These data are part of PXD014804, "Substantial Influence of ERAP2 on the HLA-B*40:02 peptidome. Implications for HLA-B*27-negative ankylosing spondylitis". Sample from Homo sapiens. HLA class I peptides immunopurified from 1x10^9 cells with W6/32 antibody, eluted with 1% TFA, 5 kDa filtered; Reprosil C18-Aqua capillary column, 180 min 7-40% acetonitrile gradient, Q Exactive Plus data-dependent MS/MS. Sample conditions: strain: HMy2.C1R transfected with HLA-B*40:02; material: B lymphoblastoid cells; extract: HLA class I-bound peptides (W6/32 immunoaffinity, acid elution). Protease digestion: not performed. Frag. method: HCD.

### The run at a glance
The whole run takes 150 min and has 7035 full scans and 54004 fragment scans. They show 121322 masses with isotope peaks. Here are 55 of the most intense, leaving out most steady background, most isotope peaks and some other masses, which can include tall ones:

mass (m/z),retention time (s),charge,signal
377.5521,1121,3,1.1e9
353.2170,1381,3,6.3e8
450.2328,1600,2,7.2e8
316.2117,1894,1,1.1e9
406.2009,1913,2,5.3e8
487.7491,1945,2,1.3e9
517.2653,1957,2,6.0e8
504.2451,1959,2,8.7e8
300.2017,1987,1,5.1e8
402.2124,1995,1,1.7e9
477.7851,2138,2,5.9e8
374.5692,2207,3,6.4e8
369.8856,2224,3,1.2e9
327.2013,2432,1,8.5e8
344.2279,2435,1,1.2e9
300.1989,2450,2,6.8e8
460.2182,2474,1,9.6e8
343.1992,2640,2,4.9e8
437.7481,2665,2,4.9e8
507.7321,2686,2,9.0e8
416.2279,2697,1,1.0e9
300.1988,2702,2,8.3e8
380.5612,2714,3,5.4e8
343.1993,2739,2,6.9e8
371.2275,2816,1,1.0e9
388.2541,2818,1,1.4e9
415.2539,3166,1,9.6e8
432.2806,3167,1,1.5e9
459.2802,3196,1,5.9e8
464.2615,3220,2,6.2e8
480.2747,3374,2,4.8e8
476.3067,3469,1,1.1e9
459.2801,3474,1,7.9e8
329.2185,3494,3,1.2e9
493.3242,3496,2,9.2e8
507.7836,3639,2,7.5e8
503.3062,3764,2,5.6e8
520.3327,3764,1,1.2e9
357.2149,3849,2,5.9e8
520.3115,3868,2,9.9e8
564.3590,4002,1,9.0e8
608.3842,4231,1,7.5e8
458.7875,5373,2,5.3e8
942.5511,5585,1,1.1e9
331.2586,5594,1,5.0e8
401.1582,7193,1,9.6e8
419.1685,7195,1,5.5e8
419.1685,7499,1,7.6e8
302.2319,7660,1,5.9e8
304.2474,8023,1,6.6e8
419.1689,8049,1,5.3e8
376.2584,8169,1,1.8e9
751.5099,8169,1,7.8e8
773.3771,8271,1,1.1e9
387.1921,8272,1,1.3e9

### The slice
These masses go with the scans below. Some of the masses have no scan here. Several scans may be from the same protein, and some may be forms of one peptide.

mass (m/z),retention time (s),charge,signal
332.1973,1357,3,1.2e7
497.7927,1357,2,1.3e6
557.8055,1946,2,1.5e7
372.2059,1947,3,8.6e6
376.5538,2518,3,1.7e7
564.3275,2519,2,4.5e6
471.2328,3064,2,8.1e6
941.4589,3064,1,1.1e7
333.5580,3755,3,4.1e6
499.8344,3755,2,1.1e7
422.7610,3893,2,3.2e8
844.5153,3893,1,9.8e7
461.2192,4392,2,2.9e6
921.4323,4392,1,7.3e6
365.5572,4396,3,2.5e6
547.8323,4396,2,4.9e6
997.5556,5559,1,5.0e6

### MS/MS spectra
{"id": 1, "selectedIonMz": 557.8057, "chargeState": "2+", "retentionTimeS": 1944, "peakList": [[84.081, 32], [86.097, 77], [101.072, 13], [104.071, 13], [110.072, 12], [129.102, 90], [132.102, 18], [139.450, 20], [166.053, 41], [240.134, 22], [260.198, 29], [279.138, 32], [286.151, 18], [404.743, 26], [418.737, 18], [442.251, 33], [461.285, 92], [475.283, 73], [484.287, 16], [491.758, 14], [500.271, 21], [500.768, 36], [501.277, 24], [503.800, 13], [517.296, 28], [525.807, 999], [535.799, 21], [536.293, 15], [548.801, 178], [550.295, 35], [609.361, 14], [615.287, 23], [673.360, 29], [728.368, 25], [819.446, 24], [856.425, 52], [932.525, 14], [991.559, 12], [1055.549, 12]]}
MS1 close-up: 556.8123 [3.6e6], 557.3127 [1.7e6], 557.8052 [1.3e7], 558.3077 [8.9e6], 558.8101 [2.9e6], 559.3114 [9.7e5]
Ion assignments: 166.053 [y1 +M[Oxidation]] | 279.138 [y2 +I] | 673.360 [y6] | 286.151 [b2 +RE] | 442.251 [b3 +R] | 418.737 [b7²⁺] | 475.283 [b8²⁺ +I] | 609.361 [y6-CH4SO] | 819.446 [b7-NH3] | 932.525 [b8-NH3] | 525.807 [prec-CH4SO²⁺] | 548.801 [prec-H2O²⁺] | 86.097 [imm. L/I]
Assignment: RERPPTVIM[Oxidation]
ID confidence: 0.99
Source protein: Serine/threonine-protein kinase TAO2 (TAOK2, Q9UL54)

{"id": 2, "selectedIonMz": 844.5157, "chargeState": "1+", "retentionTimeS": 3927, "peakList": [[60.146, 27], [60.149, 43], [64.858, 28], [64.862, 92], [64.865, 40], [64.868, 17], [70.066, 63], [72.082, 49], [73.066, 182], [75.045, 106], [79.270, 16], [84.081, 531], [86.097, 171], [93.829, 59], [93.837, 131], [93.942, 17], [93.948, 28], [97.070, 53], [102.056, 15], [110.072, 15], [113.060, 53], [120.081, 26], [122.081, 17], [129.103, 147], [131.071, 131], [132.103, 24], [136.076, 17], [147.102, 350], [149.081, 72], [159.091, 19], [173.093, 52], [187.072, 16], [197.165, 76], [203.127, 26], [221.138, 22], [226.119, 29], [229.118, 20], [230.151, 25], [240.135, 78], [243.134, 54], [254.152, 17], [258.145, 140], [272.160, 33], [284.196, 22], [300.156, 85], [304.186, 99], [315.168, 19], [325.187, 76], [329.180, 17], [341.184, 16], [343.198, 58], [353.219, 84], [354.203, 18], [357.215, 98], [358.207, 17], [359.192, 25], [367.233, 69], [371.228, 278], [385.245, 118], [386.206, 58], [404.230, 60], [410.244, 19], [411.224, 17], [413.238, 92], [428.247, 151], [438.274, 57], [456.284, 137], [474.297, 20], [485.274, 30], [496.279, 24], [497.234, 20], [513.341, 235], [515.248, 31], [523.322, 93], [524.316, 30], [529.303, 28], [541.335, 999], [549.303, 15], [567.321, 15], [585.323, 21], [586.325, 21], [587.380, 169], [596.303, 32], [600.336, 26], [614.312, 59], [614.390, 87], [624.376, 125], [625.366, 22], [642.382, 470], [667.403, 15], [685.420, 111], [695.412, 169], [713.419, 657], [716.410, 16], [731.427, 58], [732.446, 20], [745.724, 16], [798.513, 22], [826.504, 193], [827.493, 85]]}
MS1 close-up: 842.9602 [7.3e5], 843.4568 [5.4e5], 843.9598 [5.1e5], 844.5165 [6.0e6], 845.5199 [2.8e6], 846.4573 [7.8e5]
Ion assignments: 132.103 [y1 +L] | 304.186 [y3 +TA] | 474.297 [y5 +GI] | 587.380 [y6 +L] | 716.410 [y7 +E] | 258.145 [b2 +KE] | 371.228 [b3 +L] | 428.247 [b4 +G] | 541.335 [b5 +I] | 642.382 [b6 +T] | 713.419 [b7 +A] | 456.284 [y5-H2O] | 410.244 [b4-H2O] | 411.224 [b4-NH3] | 523.322 [b5-H2O] | 524.316 [b5-NH3] | 624.376 [b6-H2O] | 625.366 [b6-NH3] | 695.412 [b7-H2O] | 230.151 [a2] | 513.341 [a5] | 614.390 [a6] | 685.420 [a7] | 826.504 [prec-H2O] | 827.493 [prec-NH3] | 173.093 [int(TA)] | 243.134 [int(EL)] | 254.152 [int(GIT-H2O)] | 272.160 [int(GIT)] | 284.196 [int(LGI)] | 300.156 [int(ELG)] | 343.198 [int(GITA)] | 385.245 [int(LGIT)] | 413.238 [int(ELGI)] | 84.081 [imm. K-NH3] | 86.097 [imm. L/I] | 102.056 [imm. E]
Assignment: KELGITAL
ID confidence: 0.99
Source protein: Small ribosomal subunit protein uS11 (RPS14, P62263)

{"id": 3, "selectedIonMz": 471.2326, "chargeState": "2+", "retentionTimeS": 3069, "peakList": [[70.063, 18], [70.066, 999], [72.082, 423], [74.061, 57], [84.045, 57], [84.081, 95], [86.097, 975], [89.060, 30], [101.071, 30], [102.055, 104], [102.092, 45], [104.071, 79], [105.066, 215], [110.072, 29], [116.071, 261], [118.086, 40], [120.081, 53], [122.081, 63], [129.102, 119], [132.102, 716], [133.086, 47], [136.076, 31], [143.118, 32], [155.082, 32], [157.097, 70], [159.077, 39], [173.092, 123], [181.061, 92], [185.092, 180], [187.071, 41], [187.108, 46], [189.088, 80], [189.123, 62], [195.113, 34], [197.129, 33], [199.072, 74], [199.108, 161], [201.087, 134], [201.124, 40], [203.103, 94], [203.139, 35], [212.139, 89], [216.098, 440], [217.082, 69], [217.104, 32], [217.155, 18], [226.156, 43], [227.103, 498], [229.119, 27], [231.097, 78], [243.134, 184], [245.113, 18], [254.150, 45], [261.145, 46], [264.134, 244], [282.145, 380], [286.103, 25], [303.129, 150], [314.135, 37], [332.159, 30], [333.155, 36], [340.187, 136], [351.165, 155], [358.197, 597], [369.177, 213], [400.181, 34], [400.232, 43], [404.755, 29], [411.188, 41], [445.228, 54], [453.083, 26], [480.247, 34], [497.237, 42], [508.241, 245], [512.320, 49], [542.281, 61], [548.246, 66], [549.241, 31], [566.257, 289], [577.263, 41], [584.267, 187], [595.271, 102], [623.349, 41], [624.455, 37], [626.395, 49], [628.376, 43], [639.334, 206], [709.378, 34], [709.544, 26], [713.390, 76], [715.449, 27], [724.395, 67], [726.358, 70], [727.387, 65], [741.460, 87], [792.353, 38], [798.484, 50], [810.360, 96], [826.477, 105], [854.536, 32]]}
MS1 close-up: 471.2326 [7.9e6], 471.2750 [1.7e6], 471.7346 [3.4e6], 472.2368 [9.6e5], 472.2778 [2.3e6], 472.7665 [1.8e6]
Ion assignments: 132.102 [y1 +L] | 261.145 [y2 +E] | 358.197 [y3 +P] | 445.228 [y4 +S] | 542.281 [y5 +P] | 639.334 [y6 +P] | 216.098 [b2 +SQ] | 303.129 [b3 +S] | 400.181 [b4 +P] | 497.237 [b5 +P] | 584.267 [b6 +S] | 810.360 [b8 +PE] | 243.134 [y2-H2O] | 340.187 [y3-H2O] | 199.072 [b2-NH3] | 286.103 [b3-NH3] | 566.257 [b6-H2O] | 792.353 [b8-H2O] | 157.097 [int(SP-CO)] | 185.092 [int(SP)] | 195.113 [int(PP)] | 199.108 [int(PE-CO)] | 227.103 [int(PE)] | 264.134 [int(SPP-H2O)] | 282.145 [int(SPP)] | 314.135 [int(SPE)] | 369.177 [int(SPPS)] | 411.188 [int(PSPE)] | 508.241 [int(PPSPE)] | 70.066 [imm. P] | 84.045 [imm. E-H2O] | 86.097 [imm. L/I] | 101.071 [imm. Q] | 102.055 [imm. E]
Assignment: SQSPPSPEL
ID confidence: 0.99
Source protein: Heat shock protein 105 kDa (HSPH1, Q92598)
Likely interfering peptide: AELATRALP [z=2] - 116.071 [y1] | 201.087 [b2] | 628.376 [y6] | 713.390 [b7] | 741.460 [y7] | 826.477 [b8]

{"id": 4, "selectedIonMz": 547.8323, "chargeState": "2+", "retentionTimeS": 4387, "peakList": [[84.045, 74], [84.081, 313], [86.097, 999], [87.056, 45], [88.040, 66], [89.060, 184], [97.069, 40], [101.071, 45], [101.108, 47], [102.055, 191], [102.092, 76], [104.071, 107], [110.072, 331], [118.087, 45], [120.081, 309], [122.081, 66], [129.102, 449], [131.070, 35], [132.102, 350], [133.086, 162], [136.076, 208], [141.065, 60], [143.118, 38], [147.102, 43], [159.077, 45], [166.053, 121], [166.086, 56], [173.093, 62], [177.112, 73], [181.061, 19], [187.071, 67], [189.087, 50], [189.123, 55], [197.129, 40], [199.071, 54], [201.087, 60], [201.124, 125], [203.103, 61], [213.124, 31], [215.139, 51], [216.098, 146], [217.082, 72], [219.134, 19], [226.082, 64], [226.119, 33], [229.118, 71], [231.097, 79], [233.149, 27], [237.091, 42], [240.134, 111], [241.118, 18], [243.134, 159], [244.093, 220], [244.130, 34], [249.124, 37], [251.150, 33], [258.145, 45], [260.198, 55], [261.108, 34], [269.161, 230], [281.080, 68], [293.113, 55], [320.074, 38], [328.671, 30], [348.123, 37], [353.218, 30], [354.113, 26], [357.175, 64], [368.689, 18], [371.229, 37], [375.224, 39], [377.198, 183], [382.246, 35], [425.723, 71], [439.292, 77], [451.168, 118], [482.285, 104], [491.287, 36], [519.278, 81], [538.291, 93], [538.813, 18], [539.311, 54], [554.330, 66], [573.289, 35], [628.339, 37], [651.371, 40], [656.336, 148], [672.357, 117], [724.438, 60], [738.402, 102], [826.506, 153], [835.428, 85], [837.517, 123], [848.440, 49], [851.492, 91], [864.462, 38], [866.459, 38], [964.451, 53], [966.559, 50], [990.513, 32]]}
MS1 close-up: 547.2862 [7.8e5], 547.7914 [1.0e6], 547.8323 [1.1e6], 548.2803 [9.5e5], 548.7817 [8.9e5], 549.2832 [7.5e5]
Compared with scan 2, this peptide measures about 250.14 Da heavier. Shared peaks include that scan's b2, b3 and y1. Moved by the same mass: scan 2's y3 to 554.330 (y5 here), y5 to 724.438 (y7 here), y6 to 837.517 (y8 here), y7 to 966.559 (y9 here).
Ion assignments: 132.102 [y1 +I] | 269.161 [y2 +H] | 382.246 [y3 +L] | 554.330 [y5 +TA] | 724.438 [y7 +GI] | 837.517 [y8 +L] | 966.559 [y9 +E] | 258.145 [b2 +KE] | 371.229 [b3 +L] | 826.506 [b8] | 482.285 [b9²⁺ +H] | 251.150 [y2-H2O] | 240.134 [b2-H2O] | 241.118 [b2-NH3] | 353.218 [b3-H2O] | 101.108 [a1] | 84.045 [imm. E-H2O] | 84.081 [imm. K-NH3] | 86.097 [imm. L/I] | 102.055 [imm. E] | 110.072 [imm. H]
Assignment: KELGITALHI
ID confidence: 0.99
Source protein: Small ribosomal subunit protein uS11 (RPS14, P62263)

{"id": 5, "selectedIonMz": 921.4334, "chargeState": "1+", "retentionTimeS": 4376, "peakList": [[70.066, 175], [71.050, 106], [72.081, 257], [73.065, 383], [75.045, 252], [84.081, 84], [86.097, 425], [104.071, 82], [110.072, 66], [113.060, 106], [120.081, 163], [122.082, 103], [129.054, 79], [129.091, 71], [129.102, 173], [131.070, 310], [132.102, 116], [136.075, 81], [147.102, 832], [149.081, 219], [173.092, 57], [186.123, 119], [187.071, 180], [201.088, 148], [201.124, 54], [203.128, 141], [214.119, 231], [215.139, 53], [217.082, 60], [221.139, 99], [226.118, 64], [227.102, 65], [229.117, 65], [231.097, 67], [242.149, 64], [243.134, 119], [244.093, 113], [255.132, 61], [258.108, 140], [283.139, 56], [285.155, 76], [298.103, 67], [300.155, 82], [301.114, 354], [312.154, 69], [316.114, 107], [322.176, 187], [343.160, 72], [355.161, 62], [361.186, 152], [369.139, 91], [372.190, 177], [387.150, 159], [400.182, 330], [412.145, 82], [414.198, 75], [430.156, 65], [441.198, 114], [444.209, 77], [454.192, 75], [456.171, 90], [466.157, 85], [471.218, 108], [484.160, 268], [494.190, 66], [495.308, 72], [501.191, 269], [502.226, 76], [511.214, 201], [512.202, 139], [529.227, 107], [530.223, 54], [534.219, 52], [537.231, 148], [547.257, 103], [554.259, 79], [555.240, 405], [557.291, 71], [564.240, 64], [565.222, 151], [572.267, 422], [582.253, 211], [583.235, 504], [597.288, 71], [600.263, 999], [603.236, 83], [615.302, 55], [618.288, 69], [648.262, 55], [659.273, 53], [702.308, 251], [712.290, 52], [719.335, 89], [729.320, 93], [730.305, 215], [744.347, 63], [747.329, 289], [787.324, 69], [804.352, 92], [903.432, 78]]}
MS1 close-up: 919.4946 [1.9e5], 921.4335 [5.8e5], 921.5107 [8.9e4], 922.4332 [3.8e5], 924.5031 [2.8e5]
Ion assignments: 322.176 [y3 +FGV] | 201.088 [b2 +AE] | 258.108 [b3 +G] | 387.150 [b4 +E] | 501.191 [b5 +N] | 600.263 [b6 +V] | 747.329 [b7 +F] | 804.352 [b8 +G] | 369.139 [b4-H2O] | 582.253 [b6-H2O] | 583.235 [b6-NH3] | 729.320 [b7-H2O] | 730.305 [b7-NH3] | 787.324 [b8-NH3] | 173.092 [a2] | 572.267 [a6] | 719.335 [a7] | 298.103 [int(EGE-H2O)] | 301.114 [int(GEN)] | 316.114 [int(EGE)] | 343.160 [int(ENV)] | 361.186 [int(NVF)] | 400.182 [int(GENV)] | 430.156 [int(EGEN)] | 72.081 [imm. V] | 120.081 [imm. F]
Assignment: AEGENVFGV
ID confidence: 0.99
Source protein: Small ribosomal subunit protein uS11 (RPS14, P62263)

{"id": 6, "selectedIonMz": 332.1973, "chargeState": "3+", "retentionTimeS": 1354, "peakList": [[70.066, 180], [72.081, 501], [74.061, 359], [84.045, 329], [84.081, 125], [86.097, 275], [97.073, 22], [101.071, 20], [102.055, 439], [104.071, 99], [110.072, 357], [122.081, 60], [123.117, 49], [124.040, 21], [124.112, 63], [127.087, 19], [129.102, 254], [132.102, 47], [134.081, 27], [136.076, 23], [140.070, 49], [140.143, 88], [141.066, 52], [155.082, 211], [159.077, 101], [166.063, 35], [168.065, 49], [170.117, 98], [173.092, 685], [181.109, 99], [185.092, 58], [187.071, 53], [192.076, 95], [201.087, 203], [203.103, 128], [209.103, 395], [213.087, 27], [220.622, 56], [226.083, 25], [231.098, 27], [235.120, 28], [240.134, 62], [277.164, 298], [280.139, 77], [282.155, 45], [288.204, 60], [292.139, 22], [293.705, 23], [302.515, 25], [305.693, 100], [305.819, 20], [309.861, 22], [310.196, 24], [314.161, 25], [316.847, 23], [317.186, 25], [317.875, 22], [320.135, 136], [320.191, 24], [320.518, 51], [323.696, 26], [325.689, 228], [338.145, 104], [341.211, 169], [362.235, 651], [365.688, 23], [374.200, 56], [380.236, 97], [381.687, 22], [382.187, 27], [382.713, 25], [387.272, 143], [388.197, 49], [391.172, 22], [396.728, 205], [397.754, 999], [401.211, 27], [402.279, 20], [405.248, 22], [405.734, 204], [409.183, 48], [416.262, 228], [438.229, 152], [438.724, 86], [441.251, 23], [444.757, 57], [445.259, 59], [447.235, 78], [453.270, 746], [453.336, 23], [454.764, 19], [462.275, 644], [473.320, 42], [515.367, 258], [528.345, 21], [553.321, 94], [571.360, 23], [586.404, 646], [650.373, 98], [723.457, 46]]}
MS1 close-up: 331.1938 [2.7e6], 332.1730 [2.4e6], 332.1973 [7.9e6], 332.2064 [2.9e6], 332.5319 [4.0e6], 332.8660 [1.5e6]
Ion assignments: 132.102 [y1 +L] | 288.204 [y2 +R] | 387.272 [y3 +V] | 515.367 [y4 +K] | 586.404 [y5 +A] | 293.705 [y5²⁺] | 723.457 [y6 +H] | 362.235 [y6²⁺] | 397.754 [y7²⁺ +A] | 462.275 [y8²⁺ +E] | 201.087 [b2 +AE] | 409.183 [b4 +AH] | 453.270 [y8-H2O²⁺] | 391.172 [b4-H2O] | 173.092 [a2] | 181.109 [int(AH-CO)] | 209.103 [int(AH)] | 280.139 [int(AHA)] | 320.135 [int(EAH-H2O)] | 338.145 [int(EAH)] | 72.081 [imm. V] | 84.045 [imm. E-H2O] | 84.081 [imm. K-NH3] | 86.097 [imm. L/I] | 102.055 [imm. E] | 110.072 [imm. H]
Assignment: AEAHAKVRL
ID confidence: 0.99
Source protein: DNA replication licensing factor MCM4 (MCM4, P33991)

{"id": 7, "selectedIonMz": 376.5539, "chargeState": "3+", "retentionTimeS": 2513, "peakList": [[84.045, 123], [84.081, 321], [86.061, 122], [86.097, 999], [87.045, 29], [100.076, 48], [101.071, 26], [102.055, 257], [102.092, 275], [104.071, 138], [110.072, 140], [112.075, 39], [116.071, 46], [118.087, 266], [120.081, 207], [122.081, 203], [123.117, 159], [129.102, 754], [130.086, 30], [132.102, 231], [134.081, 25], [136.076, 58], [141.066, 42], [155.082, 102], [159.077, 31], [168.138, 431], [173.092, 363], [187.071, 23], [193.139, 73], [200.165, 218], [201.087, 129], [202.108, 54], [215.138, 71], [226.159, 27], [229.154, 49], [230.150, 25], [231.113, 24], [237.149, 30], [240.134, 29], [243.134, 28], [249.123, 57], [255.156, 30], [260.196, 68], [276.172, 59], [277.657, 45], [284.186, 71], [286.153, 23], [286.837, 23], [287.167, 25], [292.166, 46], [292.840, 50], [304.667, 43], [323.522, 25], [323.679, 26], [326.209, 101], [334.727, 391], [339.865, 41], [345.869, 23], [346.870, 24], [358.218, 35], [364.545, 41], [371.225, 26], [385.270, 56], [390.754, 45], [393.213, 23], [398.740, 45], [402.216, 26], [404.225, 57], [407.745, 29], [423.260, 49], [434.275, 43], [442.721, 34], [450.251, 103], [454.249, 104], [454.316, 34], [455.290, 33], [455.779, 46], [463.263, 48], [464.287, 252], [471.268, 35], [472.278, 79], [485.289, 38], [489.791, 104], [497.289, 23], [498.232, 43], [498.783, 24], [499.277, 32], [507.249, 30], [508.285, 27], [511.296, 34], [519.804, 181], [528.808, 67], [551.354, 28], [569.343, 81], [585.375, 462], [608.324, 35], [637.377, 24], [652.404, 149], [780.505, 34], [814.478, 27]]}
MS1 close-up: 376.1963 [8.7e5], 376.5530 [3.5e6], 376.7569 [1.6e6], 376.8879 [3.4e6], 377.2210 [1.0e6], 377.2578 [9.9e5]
Ion assignments: 132.102 [y1 +L] | 260.196 [y2 +K] | 423.260 [y3 +Y] | 551.354 [y4 +K] | 652.404 [y5 +T] | 780.505 [y6 +K] | 390.754 [y6²⁺] | 464.287 [y7²⁺ +F] | 528.808 [y8²⁺ +E] | 201.087 [b2 +AE] | 498.783 [b8²⁺] | 455.779 [y7-NH3²⁺] | 519.804 [y8-H2O²⁺] | 173.092 [a2] | 393.213 [int(TKY)] | 84.045 [imm. E-H2O] | 84.081 [imm. K-NH3] | 86.097 [imm. L/I] | 102.055 [imm. E] | 120.081 [imm. F] | 136.076 [imm. Y]
Assignment: AEFKTKYKL
ID confidence: 0.99
Source protein: Heat shock protein 105 kDa (HSPH1, Q92598)

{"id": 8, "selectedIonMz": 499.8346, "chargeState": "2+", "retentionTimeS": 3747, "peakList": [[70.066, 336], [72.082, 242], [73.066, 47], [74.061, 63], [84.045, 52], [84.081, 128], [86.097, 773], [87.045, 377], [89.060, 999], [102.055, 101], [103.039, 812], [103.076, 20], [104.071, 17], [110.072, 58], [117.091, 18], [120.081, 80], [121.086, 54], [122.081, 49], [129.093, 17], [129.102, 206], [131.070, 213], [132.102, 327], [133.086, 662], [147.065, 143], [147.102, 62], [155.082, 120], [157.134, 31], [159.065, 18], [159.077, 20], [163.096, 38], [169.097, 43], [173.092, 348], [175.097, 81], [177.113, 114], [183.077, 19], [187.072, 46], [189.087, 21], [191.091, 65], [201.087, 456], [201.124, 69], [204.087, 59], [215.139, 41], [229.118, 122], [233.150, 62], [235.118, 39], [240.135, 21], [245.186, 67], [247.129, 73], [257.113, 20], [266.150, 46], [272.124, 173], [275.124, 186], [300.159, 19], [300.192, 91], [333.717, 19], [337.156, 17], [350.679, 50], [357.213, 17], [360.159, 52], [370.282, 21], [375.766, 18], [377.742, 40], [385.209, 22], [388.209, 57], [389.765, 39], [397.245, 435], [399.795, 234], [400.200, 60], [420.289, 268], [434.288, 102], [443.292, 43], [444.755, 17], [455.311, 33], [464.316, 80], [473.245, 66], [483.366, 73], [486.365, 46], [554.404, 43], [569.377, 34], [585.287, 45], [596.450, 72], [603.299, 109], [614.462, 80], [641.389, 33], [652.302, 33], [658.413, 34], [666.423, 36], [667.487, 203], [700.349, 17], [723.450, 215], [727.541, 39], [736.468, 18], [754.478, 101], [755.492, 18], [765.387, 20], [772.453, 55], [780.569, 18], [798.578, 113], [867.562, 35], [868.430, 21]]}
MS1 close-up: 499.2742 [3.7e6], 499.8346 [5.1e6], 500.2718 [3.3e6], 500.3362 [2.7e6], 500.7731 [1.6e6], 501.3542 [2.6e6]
Ion assignments: 132.102 [y1 +L] | 245.186 [y2 +I] | 486.365 [y4 +KL] | 614.462 [y5 +K] | 727.541 [y6 +L] | 798.578 [y7 +A] | 399.795 [y7²⁺] | 464.316 [y8²⁺ +E] | 201.087 [b2 +AE] | 272.124 [b3 +A] | 385.209 [b4 +L] | 641.389 [b6 +KK] | 754.478 [b7 +L] | 377.742 [b7²⁺] | 867.562 [b8 +I] | 434.288 [b8²⁺] | 455.311 [y8-H2O²⁺] | 183.077 [b2-H2O] | 736.468 [b7-H2O] | 173.092 [a2] | 357.213 [a4] | 370.282 [int(LKK)] | 483.366 [int(LKKL)] | 84.045 [imm. E-H2O] | 84.081 [imm. K-NH3] | 86.097 [imm. L/I] | 102.055 [imm. E]
Assignment: AEALKKLIL
ID confidence: 0.99
Source protein: DNA replication licensing factor MCM4 (MCM4, P33991)

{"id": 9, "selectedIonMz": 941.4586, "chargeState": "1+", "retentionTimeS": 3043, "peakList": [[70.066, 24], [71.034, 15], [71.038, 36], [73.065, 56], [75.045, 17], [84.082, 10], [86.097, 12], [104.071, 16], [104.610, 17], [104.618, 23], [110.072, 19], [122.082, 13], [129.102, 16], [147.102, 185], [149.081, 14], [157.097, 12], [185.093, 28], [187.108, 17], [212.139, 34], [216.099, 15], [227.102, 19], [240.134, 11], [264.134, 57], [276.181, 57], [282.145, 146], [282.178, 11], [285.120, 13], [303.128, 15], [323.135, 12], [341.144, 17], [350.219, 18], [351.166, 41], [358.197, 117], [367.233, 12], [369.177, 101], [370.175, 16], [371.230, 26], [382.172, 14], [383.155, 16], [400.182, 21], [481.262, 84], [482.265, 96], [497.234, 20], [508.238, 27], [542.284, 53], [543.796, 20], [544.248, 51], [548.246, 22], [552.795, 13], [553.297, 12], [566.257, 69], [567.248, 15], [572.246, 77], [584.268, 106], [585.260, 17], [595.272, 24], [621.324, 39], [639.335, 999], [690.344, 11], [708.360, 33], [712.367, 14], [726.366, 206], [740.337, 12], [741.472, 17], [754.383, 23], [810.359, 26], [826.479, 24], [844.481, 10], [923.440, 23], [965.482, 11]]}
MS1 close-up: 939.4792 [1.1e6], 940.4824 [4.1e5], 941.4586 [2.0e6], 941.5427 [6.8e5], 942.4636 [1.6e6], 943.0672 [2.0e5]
The same neutral mass as scan 3, in a different charge state and at about the same time. Shared peaks include that scan's b3, b4, b5, b6, b8, y3, y5 and y6.
Ion assignments: 358.197 [y3 +PEL] | 542.284 [y5 +PS] | 639.335 [y6 +P] | 726.366 [y7 +S] | 216.099 [b2 +SQ] | 303.128 [b3 +S] | 400.182 [b4 +P] | 497.234 [b5 +P] | 584.268 [b6 +S] | 810.359 [b8 +PE] | 621.324 [y6-H2O] | 708.360 [y7-H2O] | 382.172 [b4-H2O] | 383.155 [b4-NH3] | 566.257 [b6-H2O] | 567.248 [b6-NH3] | 923.440 [prec-H2O] | 157.097 [int(SP-CO)] | 185.093 [int(SP)] | 227.102 [int(PE)] | 264.134 [int(SPP-H2O)] | 282.145 [int(SPP)] | 369.177 [int(SPPS)] | 508.238 [int(PPSPE)] | 70.066 [imm. P] | 86.097 [imm. L/I]
Assignment: SQSPPSPEL
ID confidence: 0.99
Source protein: Heat shock protein 105 kDa (HSPH1, Q92598)

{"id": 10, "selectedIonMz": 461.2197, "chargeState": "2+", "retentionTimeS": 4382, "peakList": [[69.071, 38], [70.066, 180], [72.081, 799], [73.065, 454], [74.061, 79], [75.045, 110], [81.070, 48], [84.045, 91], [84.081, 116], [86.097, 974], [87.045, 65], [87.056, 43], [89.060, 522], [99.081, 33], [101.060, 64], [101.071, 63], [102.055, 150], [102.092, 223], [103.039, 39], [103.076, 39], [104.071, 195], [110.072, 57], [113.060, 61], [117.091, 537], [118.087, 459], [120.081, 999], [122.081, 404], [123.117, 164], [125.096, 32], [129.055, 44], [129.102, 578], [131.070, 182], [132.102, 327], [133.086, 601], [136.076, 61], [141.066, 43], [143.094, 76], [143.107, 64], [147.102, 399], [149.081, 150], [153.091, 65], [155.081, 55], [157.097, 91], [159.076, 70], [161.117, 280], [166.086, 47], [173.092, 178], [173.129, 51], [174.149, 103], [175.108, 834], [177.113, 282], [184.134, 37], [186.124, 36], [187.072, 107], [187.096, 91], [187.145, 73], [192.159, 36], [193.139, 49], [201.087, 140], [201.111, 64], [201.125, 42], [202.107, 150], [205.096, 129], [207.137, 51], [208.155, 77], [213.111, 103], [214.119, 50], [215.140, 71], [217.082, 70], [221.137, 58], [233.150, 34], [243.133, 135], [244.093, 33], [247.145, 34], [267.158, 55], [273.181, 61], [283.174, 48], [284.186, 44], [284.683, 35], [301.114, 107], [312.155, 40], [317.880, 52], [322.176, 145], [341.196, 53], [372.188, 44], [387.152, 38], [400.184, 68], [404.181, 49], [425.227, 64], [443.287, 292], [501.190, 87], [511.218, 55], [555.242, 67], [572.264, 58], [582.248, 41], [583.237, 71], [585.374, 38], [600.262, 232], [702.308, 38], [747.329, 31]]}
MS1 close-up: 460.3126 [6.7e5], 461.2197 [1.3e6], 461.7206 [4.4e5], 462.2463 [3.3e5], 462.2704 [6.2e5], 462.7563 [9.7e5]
Same neutral mass as scan 5, in a different charge state and at about the same time. The peaks in common include that scan's b2, b4, b5, b6, b7 and y3.
Ion assignments: 118.087 [y1 +V] | 175.108 [y2 +G] | 322.176 [y3 +F] | 201.087 [b2 +AE] | 387.152 [b4 +GE] | 501.190 [b5 +N] | 600.262 [b6 +V] | 747.329 [b7 +F] | 157.097 [y2-H2O] | 582.248 [b6-H2O] | 583.237 [b6-NH3] | 173.092 [a2] | 572.264 [a6] | 301.114 [int(GEN)] | 400.184 [int(GENV)] | 72.081 [imm. V] | 84.045 [imm. E-H2O] | 87.056 [imm. N] | 102.055 [imm. E] | 120.081 [imm. F]
Assignment: AEGENVFGV
ID confidence: 0.99
Source protein: Small ribosomal subunit protein uS11 (RPS14, P62263)

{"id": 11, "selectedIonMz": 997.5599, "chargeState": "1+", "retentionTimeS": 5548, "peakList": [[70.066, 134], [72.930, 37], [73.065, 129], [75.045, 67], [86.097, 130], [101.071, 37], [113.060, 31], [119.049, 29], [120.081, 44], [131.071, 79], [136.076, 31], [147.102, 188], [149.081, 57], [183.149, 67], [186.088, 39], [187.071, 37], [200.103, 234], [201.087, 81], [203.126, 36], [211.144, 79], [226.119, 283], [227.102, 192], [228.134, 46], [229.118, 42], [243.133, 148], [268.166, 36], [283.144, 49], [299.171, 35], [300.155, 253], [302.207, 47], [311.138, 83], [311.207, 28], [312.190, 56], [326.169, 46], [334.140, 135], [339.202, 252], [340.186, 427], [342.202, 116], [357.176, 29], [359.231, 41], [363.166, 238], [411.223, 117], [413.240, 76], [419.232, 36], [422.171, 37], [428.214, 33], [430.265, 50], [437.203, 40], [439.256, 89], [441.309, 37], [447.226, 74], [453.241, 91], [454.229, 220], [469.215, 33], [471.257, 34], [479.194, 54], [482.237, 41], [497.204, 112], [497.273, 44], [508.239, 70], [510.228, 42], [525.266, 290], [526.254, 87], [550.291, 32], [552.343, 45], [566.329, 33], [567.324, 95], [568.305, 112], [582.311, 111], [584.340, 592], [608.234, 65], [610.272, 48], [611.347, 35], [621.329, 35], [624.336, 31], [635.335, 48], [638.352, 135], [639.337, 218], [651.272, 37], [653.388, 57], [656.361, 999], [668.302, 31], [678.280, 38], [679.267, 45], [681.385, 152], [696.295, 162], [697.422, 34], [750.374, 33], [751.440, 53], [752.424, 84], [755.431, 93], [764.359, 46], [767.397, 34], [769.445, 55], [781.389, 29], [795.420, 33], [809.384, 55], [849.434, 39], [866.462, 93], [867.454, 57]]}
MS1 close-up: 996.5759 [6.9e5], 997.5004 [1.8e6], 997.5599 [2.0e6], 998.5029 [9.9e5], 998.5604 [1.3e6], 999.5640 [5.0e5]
Ion assignments: 430.265 [y4] | 656.361 [y6 +PE] | 755.431 [y7 +V] | 243.133 [b2 +LE] | 342.202 [b3 +V] | 439.256 [b4 +P] | 568.305 [b5 +E] | 681.385 [b6 +I] | 795.420 [b7 +N] | 866.462 [b8 +A] | 299.171 [y3-H2O] | 413.240 [y4-NH3] | 638.352 [y6-H2O] | 639.337 [y6-NH3] | 867.454 [y8-NH3] | 550.291 [b5-H2O] | 849.434 [b8-NH3] | 653.388 [a6] | 326.169 [int(EVP)] | 340.186 [int(PEI)] | 357.176 [int(EIN)] | 428.214 [int(EINA)] | 454.229 [int(PEIN)] | 525.266 [int(PEINA)] | 70.066 [imm. P] | 86.097 [imm. L/I]
Assignment: LEVPEINAL
ID confidence: 0.55
Other contenders: VELPIEANL [0.35]
Source protein: THO complex subunit 6 (THOC6, Q86W42), if the peptide is right

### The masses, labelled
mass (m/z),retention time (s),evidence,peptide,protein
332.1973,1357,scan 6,AEAHAKVRL,MCM4
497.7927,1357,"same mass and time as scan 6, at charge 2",AEAHAKVRL,MCM4
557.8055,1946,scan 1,RERPPTVIM[Oxidation],TAOK2
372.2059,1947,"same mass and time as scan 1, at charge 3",RERPPTVIM[Oxidation],TAOK2
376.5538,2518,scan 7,AEFKTKYKL,HSPH1
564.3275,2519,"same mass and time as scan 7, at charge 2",AEFKTKYKL,HSPH1
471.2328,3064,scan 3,SQSPPSPEL,HSPH1
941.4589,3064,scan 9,SQSPPSPEL,HSPH1
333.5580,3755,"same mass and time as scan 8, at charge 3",AEALKKLIL,MCM4
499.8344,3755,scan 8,AEALKKLIL,MCM4
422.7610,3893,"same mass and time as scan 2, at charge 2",KELGITAL,RPS14
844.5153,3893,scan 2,KELGITAL,RPS14
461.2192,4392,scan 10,AEGENVFGV,RPS14
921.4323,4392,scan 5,AEGENVFGV,RPS14
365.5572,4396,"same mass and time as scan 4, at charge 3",KELGITALHI,RPS14
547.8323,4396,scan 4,KELGITALHI,RPS14
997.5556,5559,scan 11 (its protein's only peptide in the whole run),LEVPEINAL (uncertain),"THOC6, if the peptide is right (rests on one peptide)"

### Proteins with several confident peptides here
- Scans 2, 4, 5 and 10: 3 peptides of Small ribosomal subunit protein uS11 (RPS14, P62263). These scans cover residues 22-30 and 86-95 of its 151 residues.
- Scans 3, 7 and 9: 2 peptides of Heat shock protein 105 kDa (HSPH1, Q92598). These scans cover residues 246-254 and 552-560 of its 858 residues.
- Scans 6 and 8: 2 peptides of DNA replication licensing factor MCM4 (MCM4, P33991). These scans cover residues 741-749 and 802-810 of its 863 residues.